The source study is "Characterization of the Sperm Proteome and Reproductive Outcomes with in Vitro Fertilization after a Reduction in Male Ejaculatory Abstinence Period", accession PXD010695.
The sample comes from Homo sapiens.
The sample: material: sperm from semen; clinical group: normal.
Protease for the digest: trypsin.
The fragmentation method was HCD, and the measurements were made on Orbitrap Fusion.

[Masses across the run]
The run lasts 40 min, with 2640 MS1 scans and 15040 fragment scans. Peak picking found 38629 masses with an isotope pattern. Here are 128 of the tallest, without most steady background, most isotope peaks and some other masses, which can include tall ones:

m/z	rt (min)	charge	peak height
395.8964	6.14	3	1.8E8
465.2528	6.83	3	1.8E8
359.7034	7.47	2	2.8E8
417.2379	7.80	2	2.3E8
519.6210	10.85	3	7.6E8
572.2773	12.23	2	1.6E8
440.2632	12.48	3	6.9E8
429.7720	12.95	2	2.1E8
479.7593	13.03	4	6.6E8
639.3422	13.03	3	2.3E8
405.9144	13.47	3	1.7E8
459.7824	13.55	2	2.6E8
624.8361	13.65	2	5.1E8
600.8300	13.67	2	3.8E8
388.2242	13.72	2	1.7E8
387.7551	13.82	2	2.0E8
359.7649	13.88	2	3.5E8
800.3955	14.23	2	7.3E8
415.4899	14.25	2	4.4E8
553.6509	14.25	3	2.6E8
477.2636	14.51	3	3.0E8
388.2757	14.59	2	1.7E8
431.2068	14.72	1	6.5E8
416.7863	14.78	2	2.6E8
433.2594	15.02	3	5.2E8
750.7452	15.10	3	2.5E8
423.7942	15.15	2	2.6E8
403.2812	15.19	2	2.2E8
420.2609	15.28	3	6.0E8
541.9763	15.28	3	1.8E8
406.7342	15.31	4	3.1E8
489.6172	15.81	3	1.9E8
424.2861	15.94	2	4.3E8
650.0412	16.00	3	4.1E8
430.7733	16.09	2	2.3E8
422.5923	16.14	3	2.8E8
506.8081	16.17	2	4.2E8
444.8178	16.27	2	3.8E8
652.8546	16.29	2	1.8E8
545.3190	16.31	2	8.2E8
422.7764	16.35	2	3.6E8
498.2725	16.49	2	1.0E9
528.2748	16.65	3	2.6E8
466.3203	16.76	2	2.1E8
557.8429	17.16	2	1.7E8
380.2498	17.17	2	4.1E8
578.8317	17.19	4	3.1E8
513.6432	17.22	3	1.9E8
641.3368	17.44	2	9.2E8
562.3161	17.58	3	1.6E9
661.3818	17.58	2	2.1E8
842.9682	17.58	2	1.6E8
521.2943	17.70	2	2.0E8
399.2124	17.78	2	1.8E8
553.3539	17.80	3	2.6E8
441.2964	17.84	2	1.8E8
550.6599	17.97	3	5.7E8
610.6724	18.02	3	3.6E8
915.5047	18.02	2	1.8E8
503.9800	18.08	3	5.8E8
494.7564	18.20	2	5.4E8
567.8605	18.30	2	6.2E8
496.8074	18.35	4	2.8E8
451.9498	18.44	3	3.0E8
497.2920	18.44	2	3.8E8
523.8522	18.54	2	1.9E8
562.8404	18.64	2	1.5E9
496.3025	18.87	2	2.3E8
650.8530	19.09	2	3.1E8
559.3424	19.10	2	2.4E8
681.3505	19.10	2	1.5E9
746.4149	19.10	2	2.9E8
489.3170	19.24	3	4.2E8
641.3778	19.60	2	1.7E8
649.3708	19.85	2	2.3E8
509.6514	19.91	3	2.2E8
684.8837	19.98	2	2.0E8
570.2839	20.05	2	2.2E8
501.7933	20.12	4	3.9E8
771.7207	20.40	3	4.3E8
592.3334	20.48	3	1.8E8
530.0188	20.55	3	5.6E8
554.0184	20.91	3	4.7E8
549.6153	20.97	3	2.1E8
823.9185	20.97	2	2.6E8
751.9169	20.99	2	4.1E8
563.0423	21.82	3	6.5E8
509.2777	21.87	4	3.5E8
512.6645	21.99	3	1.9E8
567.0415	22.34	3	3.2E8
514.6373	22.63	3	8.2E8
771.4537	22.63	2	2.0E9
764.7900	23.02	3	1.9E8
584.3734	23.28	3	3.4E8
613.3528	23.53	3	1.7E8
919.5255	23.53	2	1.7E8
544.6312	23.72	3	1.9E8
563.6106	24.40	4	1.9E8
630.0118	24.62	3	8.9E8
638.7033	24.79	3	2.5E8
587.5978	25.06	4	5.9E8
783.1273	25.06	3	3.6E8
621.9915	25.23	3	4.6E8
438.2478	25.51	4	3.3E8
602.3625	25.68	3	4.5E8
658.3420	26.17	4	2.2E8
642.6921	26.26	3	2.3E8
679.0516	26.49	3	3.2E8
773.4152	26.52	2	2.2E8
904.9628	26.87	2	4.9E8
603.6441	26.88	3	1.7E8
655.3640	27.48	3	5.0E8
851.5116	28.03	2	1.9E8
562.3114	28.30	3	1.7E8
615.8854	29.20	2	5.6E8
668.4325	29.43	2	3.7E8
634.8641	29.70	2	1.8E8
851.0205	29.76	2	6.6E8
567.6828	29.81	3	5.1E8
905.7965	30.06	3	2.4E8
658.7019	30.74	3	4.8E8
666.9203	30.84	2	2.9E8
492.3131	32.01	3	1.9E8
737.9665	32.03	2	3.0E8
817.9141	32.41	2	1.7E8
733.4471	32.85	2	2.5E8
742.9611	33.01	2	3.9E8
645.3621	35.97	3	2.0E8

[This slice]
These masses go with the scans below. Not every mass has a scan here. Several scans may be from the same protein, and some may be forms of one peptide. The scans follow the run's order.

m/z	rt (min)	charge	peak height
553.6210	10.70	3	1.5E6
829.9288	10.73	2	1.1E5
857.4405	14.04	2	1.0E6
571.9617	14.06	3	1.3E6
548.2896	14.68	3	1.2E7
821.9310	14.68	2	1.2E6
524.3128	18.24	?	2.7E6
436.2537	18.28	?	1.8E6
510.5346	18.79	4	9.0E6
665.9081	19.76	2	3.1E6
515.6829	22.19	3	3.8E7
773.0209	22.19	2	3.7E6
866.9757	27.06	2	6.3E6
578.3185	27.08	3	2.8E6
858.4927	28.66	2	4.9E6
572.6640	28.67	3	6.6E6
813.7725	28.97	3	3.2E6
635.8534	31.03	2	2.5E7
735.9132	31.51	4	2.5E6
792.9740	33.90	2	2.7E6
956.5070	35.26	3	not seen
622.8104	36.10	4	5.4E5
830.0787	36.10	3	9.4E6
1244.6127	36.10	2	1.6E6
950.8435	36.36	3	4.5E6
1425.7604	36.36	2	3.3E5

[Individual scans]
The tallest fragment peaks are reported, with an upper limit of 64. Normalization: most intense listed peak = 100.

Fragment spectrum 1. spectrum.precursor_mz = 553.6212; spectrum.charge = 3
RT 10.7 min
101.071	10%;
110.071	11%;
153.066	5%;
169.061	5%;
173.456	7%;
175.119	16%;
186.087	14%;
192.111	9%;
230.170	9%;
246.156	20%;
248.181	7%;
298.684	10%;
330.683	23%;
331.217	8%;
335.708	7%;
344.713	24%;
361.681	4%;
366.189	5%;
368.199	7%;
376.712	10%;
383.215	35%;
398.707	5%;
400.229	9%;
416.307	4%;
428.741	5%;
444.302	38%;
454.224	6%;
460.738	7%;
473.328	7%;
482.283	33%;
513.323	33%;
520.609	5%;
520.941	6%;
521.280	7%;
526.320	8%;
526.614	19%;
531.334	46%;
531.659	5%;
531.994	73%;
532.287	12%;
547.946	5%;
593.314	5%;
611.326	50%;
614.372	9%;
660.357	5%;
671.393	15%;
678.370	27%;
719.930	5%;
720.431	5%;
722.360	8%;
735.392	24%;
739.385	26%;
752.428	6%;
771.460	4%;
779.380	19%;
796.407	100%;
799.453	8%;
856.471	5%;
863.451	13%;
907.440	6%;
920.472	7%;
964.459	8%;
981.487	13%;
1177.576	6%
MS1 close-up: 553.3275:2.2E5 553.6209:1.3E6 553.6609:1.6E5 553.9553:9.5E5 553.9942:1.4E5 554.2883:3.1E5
Proposed peptide: (+229.16)-TISM(+15.99)GQGQEVHAR
P(correct): 99%
Protein: Dynein axonemal heavy chain 8 (DNAH8, Q96JB1)
Explained peaks:
101.071: immonium Q
110.071: immonium H
175.119: y1
186.087: internal GQ
192.111: y3^2
230.170: cleaved tag
246.156: y2
331.217: b1
361.681: y6-NH3^2
366.189: y3-NH3
383.215: y3
398.707: y7^2
416.307: a2
444.302: b2
454.224: y8-NH3^2
482.283: y4
513.323: b3-H2O
531.334: b3
532.287: precursor-CH4SO^3
547.946: precursor-NH3^3
593.314: y5-H2O
611.326: y5
614.372: b4-CH4SO
660.357: b4-H2O
671.393: b5-CH4SO
678.370: b4
722.360: y6-NH3
735.392: b5
739.385: y6
779.380: y7-NH3
796.407: y7
799.453: b6-CH4SO
856.471: b7-CH4SO
863.451: b6
907.440: y8-NH3
920.472: b7
964.459: y9-NH3
981.487: y9
1177.576: b9

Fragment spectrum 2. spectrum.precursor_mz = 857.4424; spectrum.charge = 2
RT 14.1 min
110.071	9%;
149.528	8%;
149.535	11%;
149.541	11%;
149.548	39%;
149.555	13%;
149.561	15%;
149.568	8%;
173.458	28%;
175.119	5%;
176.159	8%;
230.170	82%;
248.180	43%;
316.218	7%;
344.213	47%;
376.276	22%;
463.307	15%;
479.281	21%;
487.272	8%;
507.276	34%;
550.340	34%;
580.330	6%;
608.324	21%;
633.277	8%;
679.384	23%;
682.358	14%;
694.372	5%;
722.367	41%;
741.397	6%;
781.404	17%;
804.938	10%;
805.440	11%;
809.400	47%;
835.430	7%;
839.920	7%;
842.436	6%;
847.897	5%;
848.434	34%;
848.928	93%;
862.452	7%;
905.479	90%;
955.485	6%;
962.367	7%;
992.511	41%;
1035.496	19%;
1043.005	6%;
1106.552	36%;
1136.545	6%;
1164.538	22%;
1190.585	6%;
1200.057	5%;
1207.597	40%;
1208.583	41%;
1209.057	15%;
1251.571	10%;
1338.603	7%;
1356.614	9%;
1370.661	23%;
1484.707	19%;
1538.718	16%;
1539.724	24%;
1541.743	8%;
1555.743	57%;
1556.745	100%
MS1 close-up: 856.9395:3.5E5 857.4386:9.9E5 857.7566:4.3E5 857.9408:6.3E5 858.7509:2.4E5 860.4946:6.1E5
Proposed peptide: (+229.16)-NYTNSPEESSK(+229.16)
P(correct): 99%
Protein: Protein IMPACT (IMPACT, Q9P2X3)
Explained peaks:
230.170: cleaved tag
316.218: a1
344.213: b1
376.276: y1
463.307: y2
479.281: a2
507.276: b2
550.340: y3
580.330: a3
608.324: b3
679.384: y4
694.372: a4
722.367: b4
781.404: a5
809.400: b5
848.434: precursor-H2O^2
848.928: precursor-NH3^2
905.479: y6
992.511: y7
1035.496: b7
1106.552: y8
1136.545: a8
1164.538: b8
1190.585: y9-NH3
1207.597: y9
1251.571: b9
1338.603: b10
1370.661: y10

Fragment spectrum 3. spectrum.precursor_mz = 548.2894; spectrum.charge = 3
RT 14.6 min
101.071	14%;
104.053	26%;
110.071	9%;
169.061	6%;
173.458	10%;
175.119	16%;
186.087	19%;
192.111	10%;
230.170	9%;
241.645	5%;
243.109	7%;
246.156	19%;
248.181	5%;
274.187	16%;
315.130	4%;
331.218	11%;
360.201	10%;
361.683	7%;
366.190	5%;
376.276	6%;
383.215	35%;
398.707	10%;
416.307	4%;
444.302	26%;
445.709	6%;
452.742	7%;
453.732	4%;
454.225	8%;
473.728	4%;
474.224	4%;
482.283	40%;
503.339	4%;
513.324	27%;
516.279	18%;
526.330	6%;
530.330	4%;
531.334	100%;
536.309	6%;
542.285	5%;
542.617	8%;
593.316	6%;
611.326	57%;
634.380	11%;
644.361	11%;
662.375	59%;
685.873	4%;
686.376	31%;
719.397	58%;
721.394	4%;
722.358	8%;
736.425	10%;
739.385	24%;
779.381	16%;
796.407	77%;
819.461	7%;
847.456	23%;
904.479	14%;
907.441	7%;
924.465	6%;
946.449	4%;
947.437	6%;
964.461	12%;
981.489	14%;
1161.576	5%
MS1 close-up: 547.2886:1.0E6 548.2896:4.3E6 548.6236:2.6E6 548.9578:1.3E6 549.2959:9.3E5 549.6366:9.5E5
Compared with scan 1, the neutral mass is about 16.00 Da lighter. Shared peaks include scan 1's y3, y3^2, y4, y5, y6, y7, y7^2 and y9. Shifted by that mass: that scan's b4 to 662.375, b5 to 719.397, b6 to 847.456, b7 to 904.479, b9 to 1161.576.
Proposed peptide: (+229.16)-TISMGQGQEVHAR
P(correct): 99%
Protein: Dynein axonemal heavy chain 8 (DNAH8, Q96JB1)
Explained peaks:
101.071: immonium Q
104.053: immonium M
110.071: immonium H
175.119: y1
186.087: internal GQ
192.111: y3^2
230.170: cleaved tag
241.645: y4^2
243.109: internal GQG
246.156: y2
315.130: internal GQE
331.218: b1
361.683: y6-NH3^2
366.190: y3-NH3
383.215: y3
398.707: y7^2
416.307: a2
444.302: b2
453.732: y8-H2O^2
454.225: y8-NH3^2
482.283: y4
503.339: a3
513.324: b3-H2O
531.334: b3
542.285: precursor-H2O^3
542.617: precursor-NH3^3
593.316: y5-H2O
611.326: y5
634.380: a4
644.361: b4-H2O
662.375: b4
719.397: b5
722.358: y6-NH3
739.385: y6
779.381: y7-NH3
796.407: y7
819.461: a6
847.456: b6
904.479: b7
907.441: y8-NH3
924.465: y8
964.461: y9-NH3
981.489: y9
1161.576: b9

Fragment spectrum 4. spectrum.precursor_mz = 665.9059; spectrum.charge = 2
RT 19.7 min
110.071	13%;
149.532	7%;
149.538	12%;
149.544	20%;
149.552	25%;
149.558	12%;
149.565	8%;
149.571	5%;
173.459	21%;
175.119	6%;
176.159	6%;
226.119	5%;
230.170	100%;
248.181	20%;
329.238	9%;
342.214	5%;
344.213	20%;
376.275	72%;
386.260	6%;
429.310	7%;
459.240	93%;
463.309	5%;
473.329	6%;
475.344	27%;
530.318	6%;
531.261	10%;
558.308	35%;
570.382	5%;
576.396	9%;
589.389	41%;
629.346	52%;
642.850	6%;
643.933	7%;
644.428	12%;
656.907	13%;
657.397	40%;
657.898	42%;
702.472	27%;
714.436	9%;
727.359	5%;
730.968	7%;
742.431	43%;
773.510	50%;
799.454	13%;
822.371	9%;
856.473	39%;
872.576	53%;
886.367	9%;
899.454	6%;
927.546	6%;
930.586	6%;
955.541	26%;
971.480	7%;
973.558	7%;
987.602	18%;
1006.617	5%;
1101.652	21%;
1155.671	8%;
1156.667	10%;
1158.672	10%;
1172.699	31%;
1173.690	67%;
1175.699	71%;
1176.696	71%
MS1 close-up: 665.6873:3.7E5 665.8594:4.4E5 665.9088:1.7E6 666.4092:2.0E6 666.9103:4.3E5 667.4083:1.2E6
Proposed peptide: (+229.16)-NDVAINVK(+229.16)
P(correct): 99%
Protein: Dynein axonemal heavy chain 8 (DNAH8, Q96JB1)
Explained peaks:
230.170: cleaved tag
344.213: b1
376.275: y1
459.240: b2
475.344: y2
530.318: a3
558.308: b3
589.389: y3
629.346: b4
656.907: precursor-H2O^2
657.397: precursor-NH3^2
657.898: precursor-NH3^2 M+1
702.472: y4
714.436: a5
742.431: b5
773.510: y5
856.473: b6
872.576: y6
927.546: a7
955.541: b7
987.602: y7

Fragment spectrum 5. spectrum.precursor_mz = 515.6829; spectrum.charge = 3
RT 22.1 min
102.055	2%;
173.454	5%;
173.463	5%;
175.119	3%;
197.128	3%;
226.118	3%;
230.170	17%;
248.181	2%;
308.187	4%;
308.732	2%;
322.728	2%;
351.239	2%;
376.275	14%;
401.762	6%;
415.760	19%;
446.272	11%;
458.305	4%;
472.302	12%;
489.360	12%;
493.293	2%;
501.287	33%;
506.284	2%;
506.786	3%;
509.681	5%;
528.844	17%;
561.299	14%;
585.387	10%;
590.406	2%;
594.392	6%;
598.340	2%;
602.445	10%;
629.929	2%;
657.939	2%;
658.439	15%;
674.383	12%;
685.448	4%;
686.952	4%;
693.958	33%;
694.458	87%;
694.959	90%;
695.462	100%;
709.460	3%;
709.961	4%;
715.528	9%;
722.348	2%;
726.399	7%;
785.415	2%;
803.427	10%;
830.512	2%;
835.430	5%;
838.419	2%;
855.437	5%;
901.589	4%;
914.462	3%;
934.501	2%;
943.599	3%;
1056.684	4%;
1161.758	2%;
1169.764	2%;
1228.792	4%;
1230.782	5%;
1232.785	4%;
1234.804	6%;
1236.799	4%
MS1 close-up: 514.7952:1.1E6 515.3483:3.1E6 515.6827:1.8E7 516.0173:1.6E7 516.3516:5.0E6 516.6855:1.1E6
Proposed peptide: (+229.16)-GK(+229.16)GELLLK(+229.16)
P(correct): 99%
Protein: Dynein axonemal heavy chain 8 (DNAH8, Q96JB1)
Explained peaks:
102.055: immonium E
230.170: cleaved tag
322.728: b2^2
351.239: b3^2
376.275: y1
415.760: b4^2
472.302: b5^2
489.360: y2
509.681: precursor-H2O^3
528.844: b6^2
585.387: b7^2
602.445: y3
629.929: y7^2
715.528: y4
830.512: b4
901.589: y6
943.599: b5
1056.684: b6
1169.764: b7

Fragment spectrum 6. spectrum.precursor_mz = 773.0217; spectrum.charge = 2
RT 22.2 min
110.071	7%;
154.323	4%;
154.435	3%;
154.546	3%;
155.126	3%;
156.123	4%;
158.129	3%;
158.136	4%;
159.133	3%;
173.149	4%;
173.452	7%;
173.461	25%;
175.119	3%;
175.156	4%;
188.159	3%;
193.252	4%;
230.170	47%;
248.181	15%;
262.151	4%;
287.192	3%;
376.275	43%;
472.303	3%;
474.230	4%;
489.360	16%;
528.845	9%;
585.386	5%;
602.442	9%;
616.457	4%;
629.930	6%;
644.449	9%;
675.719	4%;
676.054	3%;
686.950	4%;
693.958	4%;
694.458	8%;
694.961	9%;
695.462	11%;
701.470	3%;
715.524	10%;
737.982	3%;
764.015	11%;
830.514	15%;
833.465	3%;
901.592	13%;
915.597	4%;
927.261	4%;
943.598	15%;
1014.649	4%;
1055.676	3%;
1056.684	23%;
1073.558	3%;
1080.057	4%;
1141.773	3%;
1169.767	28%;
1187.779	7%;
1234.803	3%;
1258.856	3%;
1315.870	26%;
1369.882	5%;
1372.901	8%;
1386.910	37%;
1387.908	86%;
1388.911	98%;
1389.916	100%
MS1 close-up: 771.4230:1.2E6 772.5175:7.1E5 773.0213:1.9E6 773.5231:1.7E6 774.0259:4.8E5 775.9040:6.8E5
Same neutral mass as scan 5, at another charge and at about the same time. Recurring here: that scan's b7, b7^2, y1, y2, y3, y4, y6 and y7^2.
Proposed peptide: (+229.16)-GK(+229.16)GELLLK(+229.16)
P(correct): 99%
Protein: Dynein axonemal heavy chain 8 (DNAH8, Q96JB1)
Explained peaks:
230.170: cleaved tag
287.192: b1
376.275: y1
472.303: b5^2
489.360: y2
528.845: b6^2
585.386: b7^2
602.442: y3
616.457: a2
629.930: y7^2
644.449: b2
701.470: b3
715.524: y4
764.015: precursor-H2O^2
830.514: b4
901.592: y6
915.597: a5
943.598: b5
1056.684: b6
1141.773: a7
1169.767: b7
1258.856: y7

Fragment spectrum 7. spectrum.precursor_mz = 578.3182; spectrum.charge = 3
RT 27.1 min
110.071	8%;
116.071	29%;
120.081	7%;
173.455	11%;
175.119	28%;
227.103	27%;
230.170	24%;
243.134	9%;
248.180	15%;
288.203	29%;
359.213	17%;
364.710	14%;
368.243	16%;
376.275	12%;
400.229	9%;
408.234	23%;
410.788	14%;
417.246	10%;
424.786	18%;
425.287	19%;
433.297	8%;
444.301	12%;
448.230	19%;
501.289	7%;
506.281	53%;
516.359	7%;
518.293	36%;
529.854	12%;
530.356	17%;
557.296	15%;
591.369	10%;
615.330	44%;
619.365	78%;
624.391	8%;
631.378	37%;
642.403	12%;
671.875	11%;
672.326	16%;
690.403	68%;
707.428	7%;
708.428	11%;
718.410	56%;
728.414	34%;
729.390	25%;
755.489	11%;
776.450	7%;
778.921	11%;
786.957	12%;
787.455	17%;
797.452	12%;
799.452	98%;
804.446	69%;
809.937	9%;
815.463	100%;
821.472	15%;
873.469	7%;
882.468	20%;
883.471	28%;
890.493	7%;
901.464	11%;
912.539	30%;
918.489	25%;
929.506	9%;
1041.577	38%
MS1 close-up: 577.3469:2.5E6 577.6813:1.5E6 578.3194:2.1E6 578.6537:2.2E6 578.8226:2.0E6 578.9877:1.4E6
Proposed peptide: (+229.16)-EFLANNPSLTEIR
P(correct): 99%
Protein: Dynein axonemal heavy chain 8 (DNAH8, Q96JB1)
Explained peaks:
120.081: immonium F
175.119: y1
230.170: cleaved tag
243.134: internal EI
288.203: y2
359.213: b1
408.234: y7^2
417.246: y3
506.281: b2
518.293: y4
591.369: a3
619.365: b3
631.378: y5
690.403: b4
718.410: y6
776.450: a5
797.452: y7-H2O
804.446: b5
815.463: y7
890.493: a6
901.464: b6-NH3
918.489: b6
929.506: y8

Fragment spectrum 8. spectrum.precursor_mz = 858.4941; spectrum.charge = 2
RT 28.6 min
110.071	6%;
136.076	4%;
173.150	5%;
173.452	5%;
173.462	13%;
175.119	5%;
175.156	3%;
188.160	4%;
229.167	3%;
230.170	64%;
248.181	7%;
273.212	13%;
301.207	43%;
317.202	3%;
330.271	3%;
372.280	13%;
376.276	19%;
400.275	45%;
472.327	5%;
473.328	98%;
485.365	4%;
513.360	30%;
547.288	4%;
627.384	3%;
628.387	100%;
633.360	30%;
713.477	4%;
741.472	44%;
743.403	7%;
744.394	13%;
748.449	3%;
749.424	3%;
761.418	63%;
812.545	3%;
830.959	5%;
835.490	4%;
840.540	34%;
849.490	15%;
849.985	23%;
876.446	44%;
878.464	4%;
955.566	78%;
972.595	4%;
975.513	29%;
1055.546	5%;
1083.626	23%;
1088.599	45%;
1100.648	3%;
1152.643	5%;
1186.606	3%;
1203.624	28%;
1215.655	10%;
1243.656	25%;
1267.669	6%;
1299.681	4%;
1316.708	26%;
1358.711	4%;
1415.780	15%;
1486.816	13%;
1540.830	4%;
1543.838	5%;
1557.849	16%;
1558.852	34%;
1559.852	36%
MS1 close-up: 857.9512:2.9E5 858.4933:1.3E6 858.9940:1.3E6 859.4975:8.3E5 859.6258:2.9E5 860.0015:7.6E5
Proposed peptide: (+229.16)-AVLDLVDQC(+57.02)PK(+229.16)
P(correct): 99%
Protein: UMP-CMP kinase 2, mitochondrial (CMPK2, Q5EBM0)
Explained peaks:
230.170: cleaved tag
273.212: a1
301.207: b1
372.280: a2
376.276: y1
400.275: b2
473.328: y2
485.365: a3
513.360: b3
628.387: b4
633.360: y3
713.477: a5
741.472: b5
743.403: y4-H2O
744.394: y4-NH3
761.418: y4
812.545: a6
840.540: b6
849.490: precursor-H2O^2
849.985: precursor-NH3^2
876.446: y5
955.566: b7
975.513: y6
1083.626: b8
1088.599: y7
1186.606: y8-NH3
1203.624: y8
1215.655: a9
1243.656: b9
1299.681: y9-NH3
1316.708: y9
1415.780: y10

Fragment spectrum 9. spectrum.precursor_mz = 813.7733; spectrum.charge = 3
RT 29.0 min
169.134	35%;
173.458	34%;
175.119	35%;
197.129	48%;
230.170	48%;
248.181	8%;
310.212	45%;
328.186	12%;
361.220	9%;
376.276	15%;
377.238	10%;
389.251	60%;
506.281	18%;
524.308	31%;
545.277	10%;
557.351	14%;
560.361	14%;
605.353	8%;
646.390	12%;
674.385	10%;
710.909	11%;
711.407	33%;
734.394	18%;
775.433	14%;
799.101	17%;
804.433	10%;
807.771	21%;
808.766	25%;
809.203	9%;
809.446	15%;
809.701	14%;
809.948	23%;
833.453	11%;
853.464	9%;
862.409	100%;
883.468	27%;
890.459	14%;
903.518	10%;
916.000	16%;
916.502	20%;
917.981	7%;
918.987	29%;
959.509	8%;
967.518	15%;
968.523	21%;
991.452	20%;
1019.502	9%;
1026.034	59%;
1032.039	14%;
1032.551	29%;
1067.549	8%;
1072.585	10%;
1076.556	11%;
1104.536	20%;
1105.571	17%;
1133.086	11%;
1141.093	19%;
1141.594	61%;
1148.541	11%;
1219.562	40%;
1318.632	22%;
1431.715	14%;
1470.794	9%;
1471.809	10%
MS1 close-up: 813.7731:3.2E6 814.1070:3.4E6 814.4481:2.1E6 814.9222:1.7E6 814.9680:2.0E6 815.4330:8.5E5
Proposed peptide: (+229.16)-FEVEVTK(+229.16)EESEAVDTLR
P(correct): 99%
Protein: Dynein axonemal heavy chain 8 (DNAH8, Q96JB1)
Explained peaks:
175.119: y1
230.170: cleaved tag
328.186: internal VEV
377.238: b1
389.251: y3
506.281: b2
605.353: b3
646.390: b7^2
674.385: y6
710.909: b8^2
734.394: b4
775.433: b9^2
807.771: precursor-H2O^3
809.948: b10-H2O^2
853.464: y13^2
883.468: b11^2
890.459: y8
916.502: b6-H2O
917.981: y14^2
918.987: b12^2
959.509: b13-H2O^2
967.518: y15^2
968.523: b13^2
1019.502: y9
1026.034: b14^2
1032.039: y16^2
1067.549: b15-H2O^2
1076.556: b15^2
1148.541: y10

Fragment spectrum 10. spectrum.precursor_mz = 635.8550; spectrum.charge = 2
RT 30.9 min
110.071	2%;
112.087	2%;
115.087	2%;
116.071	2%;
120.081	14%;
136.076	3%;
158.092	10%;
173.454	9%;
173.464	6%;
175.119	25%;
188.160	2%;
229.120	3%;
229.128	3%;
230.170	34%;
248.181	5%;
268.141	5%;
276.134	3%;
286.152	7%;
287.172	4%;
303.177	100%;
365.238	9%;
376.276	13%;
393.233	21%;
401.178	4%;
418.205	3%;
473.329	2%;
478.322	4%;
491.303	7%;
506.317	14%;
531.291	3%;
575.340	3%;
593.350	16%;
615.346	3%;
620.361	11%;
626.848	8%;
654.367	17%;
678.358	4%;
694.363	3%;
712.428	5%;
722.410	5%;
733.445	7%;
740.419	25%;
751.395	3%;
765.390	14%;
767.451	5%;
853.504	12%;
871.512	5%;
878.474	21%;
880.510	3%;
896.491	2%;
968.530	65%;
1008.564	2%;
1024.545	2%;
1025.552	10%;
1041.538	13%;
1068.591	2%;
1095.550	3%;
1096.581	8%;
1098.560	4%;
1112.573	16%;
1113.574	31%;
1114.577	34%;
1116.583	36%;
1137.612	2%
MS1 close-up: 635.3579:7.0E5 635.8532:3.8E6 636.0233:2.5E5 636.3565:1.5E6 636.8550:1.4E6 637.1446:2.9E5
Proposed peptide: (+229.16)-YLSFLDGAR
P(correct): 99%
Protein: Dynein axonemal heavy chain 8 (DNAH8, Q96JB1)
Explained peaks:
112.087: immonium R-NH3
120.081: immonium F
136.076: immonium Y
158.092: y1-NH3
175.119: y1
229.120: internal LD
229.128: y2-NH3
230.170: cleaved tag
286.152: y3-NH3
303.177: y3
365.238: a1
393.233: b1
401.178: y4-NH3
418.205: y4
478.322: a2
506.317: b2
531.291: y5
575.340: b3-H2O
593.350: b3
626.848: precursor-H2O^2
678.358: y6
712.428: a4
722.410: b4-H2O
740.419: b4
765.390: y7
853.504: b5
878.474: y8
968.530: b6
1025.552: b7
1068.591: a8
1096.581: b8

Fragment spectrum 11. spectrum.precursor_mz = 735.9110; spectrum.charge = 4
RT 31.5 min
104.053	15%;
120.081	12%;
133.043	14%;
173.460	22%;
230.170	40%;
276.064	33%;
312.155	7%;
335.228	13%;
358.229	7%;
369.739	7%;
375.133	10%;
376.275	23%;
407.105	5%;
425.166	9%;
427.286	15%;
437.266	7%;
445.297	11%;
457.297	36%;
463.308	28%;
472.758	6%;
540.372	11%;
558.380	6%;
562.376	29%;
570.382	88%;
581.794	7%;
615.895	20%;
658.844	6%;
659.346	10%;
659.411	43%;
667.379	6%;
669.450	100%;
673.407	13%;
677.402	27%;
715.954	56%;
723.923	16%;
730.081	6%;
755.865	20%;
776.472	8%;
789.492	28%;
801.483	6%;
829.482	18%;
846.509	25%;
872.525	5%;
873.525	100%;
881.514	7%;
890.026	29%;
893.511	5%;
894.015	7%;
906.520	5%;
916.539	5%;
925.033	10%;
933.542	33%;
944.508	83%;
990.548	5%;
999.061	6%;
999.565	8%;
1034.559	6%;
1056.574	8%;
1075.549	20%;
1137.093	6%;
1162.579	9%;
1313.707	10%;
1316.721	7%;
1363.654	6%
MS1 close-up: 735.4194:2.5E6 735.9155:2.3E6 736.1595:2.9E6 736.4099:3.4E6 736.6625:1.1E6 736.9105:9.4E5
Proposed peptide: (+229.16)-GAVLVC(+57.02)DMSSNFLSK(+229.16)PVDVSK(+229.16)
P(correct): 99%
Protein: Phosphoserine aminotransferase (PSAT1, Q9Y617)
Explained peaks:
104.053: immonium M
120.081: immonium F
133.043: immonium C(cam)
230.170: cleaved tag
276.064: internal C(+57.02)D
312.155: internal PVD
358.229: b2
375.133: internal VC(+57.02)D
376.275: y1
407.105: internal C(+57.02)DM
437.266: y6^2
445.297: y2-H2O
457.297: b3
463.308: y2
540.372: internal LSK(+229.16)-H2O
558.380: internal LSK(+229.16)
562.376: y3
570.382: b4
615.895: y7^2
659.411: y8^2
669.450: b5
677.402: y4
715.954: y9^2
776.472: y5
789.492: y10^2
801.483: a6
829.482: b6
846.509: y11^2
873.525: y6
881.514: y12-NH3^2
890.026: y12^2
925.033: y13-NH3^2
933.542: y13^2
944.508: b7
990.548: y14-NH3^2
999.061: y14^2
999.565: y14^2 M+1
1034.559: b15^2
1056.574: y15^2
1075.549: b8
1162.579: b9
1363.654: b11

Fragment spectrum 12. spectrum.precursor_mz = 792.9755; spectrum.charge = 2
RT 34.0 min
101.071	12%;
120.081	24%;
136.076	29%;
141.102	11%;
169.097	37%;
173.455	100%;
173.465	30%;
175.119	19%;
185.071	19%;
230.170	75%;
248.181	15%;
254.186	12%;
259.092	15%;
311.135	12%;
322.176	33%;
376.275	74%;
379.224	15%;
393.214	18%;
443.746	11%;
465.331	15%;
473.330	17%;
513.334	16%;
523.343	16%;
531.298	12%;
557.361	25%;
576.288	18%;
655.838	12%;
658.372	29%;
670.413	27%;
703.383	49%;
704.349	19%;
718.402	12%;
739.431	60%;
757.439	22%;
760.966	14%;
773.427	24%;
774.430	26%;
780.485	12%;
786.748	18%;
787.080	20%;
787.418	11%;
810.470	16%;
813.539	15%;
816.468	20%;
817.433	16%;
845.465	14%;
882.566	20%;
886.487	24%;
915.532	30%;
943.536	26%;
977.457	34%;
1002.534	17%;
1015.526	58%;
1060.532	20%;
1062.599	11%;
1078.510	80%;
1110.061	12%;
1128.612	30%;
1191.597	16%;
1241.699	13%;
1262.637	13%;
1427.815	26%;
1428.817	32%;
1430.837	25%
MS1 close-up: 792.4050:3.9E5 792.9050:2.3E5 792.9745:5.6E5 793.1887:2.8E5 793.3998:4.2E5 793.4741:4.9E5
Proposed peptide: (+229.16)-GTSLDLVFFK(+229.16)
P(correct): 99%
Protein: Dynein axonemal heavy chain 8 (DNAH8, Q96JB1)
Explained peaks:
120.081: immonium F
230.170: cleaved tag
376.275: y1
523.343: y2
670.413: y3
703.383: b5
816.468: b6
882.566: y5
915.532: b7
1062.599: b8
Looks chimeric with: (+229.16)-LSNNVEELLQSSLSLGGQEQAPEHK(+229.16) (4+), giving y2 513.334, b4 658.372, y4 739.431, b5 757.439, y5 810.470, b6 886.487, b7 1015.526, b8 1128.612, b9 1241.699

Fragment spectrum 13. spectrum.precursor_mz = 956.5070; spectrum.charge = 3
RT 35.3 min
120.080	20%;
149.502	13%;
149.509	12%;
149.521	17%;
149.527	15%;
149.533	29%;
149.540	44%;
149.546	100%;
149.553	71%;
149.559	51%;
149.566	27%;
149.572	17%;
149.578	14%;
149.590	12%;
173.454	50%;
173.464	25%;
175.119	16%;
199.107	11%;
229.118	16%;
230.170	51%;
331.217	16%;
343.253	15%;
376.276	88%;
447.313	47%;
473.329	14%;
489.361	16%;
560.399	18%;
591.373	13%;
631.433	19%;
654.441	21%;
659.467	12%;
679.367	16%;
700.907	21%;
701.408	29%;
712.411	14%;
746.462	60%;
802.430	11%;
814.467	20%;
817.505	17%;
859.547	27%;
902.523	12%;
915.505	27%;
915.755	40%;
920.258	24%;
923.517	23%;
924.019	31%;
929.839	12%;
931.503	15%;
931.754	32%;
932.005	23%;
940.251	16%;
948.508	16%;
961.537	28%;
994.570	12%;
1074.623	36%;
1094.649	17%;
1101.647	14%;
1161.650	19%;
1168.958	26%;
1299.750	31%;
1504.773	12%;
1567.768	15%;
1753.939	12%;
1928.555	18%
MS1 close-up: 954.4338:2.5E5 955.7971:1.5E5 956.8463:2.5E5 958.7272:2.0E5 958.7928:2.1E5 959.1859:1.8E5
Proposed peptide: (+229.16)-TPLIC(+57.02)FLSM(+15.99)GSDPTNQIDALAK(+229.16) at M+1
P(correct): 99%
Protein: Dynein axonemal heavy chain 8 (DNAH8, Q96JB1)
Explained peaks:
120.080: immonium F
230.170: cleaved tag
331.217: b1
376.276: y1
447.313: y2
560.399: y3
631.433: y4
654.441: b4
746.462: y5
814.467: b5
859.547: y6
961.537: b6
1074.623: b7
1101.647: y8
1161.650: b8
1299.750: y10
1567.768: b12

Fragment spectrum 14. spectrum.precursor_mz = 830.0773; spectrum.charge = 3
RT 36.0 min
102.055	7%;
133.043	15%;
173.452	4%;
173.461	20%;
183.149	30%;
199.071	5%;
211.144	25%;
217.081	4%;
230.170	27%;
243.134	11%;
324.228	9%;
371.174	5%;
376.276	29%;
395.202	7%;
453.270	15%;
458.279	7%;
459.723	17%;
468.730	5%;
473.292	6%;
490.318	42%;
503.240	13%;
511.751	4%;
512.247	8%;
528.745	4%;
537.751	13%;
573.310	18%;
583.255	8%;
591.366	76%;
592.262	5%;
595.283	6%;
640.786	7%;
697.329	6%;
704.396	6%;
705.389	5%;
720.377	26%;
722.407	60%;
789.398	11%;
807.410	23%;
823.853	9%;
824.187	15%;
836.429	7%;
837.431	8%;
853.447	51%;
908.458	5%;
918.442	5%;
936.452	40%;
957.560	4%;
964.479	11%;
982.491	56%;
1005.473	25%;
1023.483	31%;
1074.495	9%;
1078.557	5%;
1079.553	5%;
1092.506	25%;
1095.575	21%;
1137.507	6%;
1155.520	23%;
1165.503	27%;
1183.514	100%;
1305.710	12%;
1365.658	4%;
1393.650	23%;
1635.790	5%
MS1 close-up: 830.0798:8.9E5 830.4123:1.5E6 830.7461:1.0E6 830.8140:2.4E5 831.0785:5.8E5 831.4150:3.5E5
Proposed peptide: (+229.16)-IDDFSESC(+57.02)PLLEMMTNK(+229.16)
P(correct): 99%
Protein: Dynein axonemal heavy chain 8 (DNAH8, Q96JB1)
Explained peaks:
102.055: immonium E
133.043: immonium C(cam)
183.149: internal PL-CO
199.071: internal SE-H2O
211.144: internal PL
217.081: internal SE
230.170: cleaved tag
243.134: internal LE
324.228: internal PLL
371.174: internal C(+57.02)PL
376.276: y1
453.270: internal PLLE
458.279: b2
473.292: y2-NH3
490.318: y2
573.310: b3
591.366: y3
704.396: y4-H2O
720.377: b4
722.407: y4
789.398: b5-H2O
807.410: b5
853.447: y5
908.458: a6
918.442: b6-H2O
936.452: b6
964.479: y6-H2O
982.491: y6
1005.473: b7-H2O
1023.483: b7
1078.557: y7-NH3
1079.553: y7-NH3 M+1
1095.575: y7
1155.520: a8
1165.503: b8-H2O
1183.514: b8
1305.710: y9
1365.658: a10
1393.650: b10
1635.790: b12

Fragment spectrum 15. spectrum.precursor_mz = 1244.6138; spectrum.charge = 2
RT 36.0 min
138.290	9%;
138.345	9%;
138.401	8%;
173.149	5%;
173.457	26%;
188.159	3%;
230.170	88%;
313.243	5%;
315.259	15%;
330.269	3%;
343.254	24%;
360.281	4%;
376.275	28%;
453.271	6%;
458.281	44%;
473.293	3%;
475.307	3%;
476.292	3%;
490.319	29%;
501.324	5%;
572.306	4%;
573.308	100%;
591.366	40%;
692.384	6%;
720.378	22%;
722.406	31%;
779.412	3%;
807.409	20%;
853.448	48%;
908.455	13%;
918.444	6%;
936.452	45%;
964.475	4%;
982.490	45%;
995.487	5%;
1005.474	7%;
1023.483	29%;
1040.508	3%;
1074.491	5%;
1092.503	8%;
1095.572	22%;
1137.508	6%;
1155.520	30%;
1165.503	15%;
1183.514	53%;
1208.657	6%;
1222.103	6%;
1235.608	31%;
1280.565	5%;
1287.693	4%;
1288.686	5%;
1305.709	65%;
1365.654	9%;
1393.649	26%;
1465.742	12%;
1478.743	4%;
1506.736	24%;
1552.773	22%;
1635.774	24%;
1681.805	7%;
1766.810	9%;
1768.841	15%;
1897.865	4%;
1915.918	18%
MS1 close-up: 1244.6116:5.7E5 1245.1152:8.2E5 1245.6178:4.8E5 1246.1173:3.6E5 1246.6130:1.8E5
Same neutral mass as scan 14, in a different charge state and at about the same time. The peaks in common include that scan's y1, y2, y3, y4, y5, y6, y7 and y9.
Proposed peptide: (+229.16)-IDDFSESC(+57.02)PLLEMMTNK(+229.16)
P(correct): 99%
Protein: Dynein axonemal heavy chain 8 (DNAH8, Q96JB1)
Explained peaks:
230.170: cleaved tag
315.259: a1
343.254: b1
376.275: y1
453.271: internal PLLE
458.281: b2
473.293: y2-NH3
490.319: y2
573.308: b3
591.366: y3
692.384: a4
720.378: b4
722.406: y4
779.412: a5
807.409: b5
853.448: y5
908.455: a6
918.444: b6-H2O
936.452: b6
964.475: y6-H2O
982.490: y6
995.487: a7
1005.474: b7-H2O
1023.483: b7
1095.572: y7
1155.520: a8
1165.503: b8-H2O
1183.514: b8
1208.657: y8
1235.608: precursor-H2O^2
1280.565: b9
1287.693: y9-H2O
1288.686: y9-NH3
1305.709: y9
1365.654: a10
1393.649: b10
1465.742: y10
1478.743: a11
1506.736: b11
1552.773: y11
1635.774: b12
1681.805: y12
1766.810: b13
1768.841: y13
1897.865: b14
1915.918: y14

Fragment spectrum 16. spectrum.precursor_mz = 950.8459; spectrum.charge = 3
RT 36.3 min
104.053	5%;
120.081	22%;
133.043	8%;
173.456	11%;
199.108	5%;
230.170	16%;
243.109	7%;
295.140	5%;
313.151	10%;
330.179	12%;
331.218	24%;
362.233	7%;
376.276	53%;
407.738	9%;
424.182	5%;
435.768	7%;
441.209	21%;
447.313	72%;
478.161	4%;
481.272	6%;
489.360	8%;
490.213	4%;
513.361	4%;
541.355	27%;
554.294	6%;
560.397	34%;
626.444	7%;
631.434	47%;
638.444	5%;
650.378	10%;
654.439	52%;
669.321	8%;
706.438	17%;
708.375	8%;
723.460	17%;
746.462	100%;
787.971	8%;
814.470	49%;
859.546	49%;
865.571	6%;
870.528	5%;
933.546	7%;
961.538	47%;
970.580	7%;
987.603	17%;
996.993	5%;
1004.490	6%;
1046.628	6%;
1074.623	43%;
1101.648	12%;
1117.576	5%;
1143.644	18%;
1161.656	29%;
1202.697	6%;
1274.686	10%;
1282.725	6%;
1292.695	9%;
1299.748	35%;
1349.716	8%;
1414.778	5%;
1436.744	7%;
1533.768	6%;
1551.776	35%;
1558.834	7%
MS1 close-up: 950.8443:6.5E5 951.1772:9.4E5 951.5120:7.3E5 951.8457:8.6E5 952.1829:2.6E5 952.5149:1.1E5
Proposed peptide: (+229.16)-TPLIC(+57.02)FLSMGSDPTNQIDALAK(+229.16)
P(correct): 99%
Protein: Dynein axonemal heavy chain 8 (DNAH8, Q96JB1)
Explained peaks:
104.053: immonium M
120.081: immonium F
133.043: immonium C(cam)
199.108: internal PT
230.170: cleaved tag
243.109: internal NQ
295.140: internal PTN-H2O
313.151: internal PTN
331.218: b1
376.276: y1
441.209: internal PTNQ
447.313: y2
513.361: a3
541.355: b3
554.294: internal PTNQI
560.397: y3
626.444: a4
631.434: y4
650.378: y10^2
654.439: b4
669.321: internal PTNQID
746.462: y5
814.470: b5
859.546: y6
933.546: a6
961.538: b6
970.580: y7-NH3
987.603: y7
1046.628: a7
1074.623: b7
1101.648: y8
1143.644: b8-H2O
1161.656: b8
1202.697: y9
1274.686: b9-H2O
1282.725: y10-NH3
1292.695: b9
1299.748: y10
1349.716: b10
1414.778: y11
1436.744: b11
1533.768: b12-H2O
1551.776: b12
1558.834: y13

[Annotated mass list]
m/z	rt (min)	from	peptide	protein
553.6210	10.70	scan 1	(+229.16)-TISM(+15.99)GQGQEVHAR	DNAH8
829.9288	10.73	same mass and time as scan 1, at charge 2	(+229.16)-TISM(+15.99)GQGQEVHAR	DNAH8
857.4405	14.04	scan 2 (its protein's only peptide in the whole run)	(+229.16)-NYTNSPEESSK(+229.16)	IMPACT (rests on one peptide)
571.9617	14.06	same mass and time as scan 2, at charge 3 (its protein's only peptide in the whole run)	(+229.16)-NYTNSPEESSK(+229.16)	IMPACT (rests on one peptide)
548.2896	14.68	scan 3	(+229.16)-TISMGQGQEVHAR	DNAH8
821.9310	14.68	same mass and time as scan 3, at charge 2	(+229.16)-TISMGQGQEVHAR	DNAH8
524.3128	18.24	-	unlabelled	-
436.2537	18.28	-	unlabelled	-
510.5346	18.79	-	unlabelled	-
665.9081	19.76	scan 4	(+229.16)-NDVAINVK(+229.16)	DNAH8
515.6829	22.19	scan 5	(+229.16)-GK(+229.16)GELLLK(+229.16)	DNAH8
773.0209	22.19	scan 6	(+229.16)-GK(+229.16)GELLLK(+229.16)	DNAH8
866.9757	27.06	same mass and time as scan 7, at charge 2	(+229.16)-EFLANNPSLTEIR	DNAH8
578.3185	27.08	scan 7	(+229.16)-EFLANNPSLTEIR	DNAH8
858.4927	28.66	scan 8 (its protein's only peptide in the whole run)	(+229.16)-AVLDLVDQC(+57.02)PK(+229.16)	CMPK2 (rests on one peptide)
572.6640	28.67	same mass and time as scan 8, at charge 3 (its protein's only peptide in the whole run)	(+229.16)-AVLDLVDQC(+57.02)PK(+229.16)	CMPK2 (rests on one peptide)
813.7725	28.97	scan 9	(+229.16)-FEVEVTK(+229.16)EESEAVDTLR	DNAH8
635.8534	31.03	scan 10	(+229.16)-YLSFLDGAR	DNAH8
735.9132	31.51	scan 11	(+229.16)-GAVLVC(+57.02)DMSSNFLSK(+229.16)PVDVSK(+229.16)	PSAT1
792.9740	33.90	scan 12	(+229.16)-GTSLDLVFFK(+229.16)	DNAH8
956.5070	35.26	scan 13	(+229.16)-TPLIC(+57.02)FLSM(+15.99)GSDPTNQIDALAK(+229.16) at M+1	DNAH8
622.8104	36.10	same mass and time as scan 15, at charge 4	(+229.16)-IDDFSESC(+57.02)PLLEMMTNK(+229.16)	DNAH8
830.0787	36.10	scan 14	(+229.16)-IDDFSESC(+57.02)PLLEMMTNK(+229.16)	DNAH8
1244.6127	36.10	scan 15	(+229.16)-IDDFSESC(+57.02)PLLEMMTNK(+229.16)	DNAH8
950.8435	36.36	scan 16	(+229.16)-TPLIC(+57.02)FLSMGSDPTNQIDALAK(+229.16)	DNAH8
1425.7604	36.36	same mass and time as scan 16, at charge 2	(+229.16)-TPLIC(+57.02)FLSMGSDPTNQIDALAK(+229.16)	DNAH8

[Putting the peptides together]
- Scans 1, 3, 4, 5, 6, 7, 9, 10, 12, 13, 14, 15 and 16: 9 peptides of Dynein axonemal heavy chain 8 (DNAH8, Q96JB1). These scans cover residues 26-33, 95-103, 1024-1036, 1153-1169, 1339-1355, 1433-1440, 2787-2796, 3908-3929 and 3937-3949 of its 4490 residues.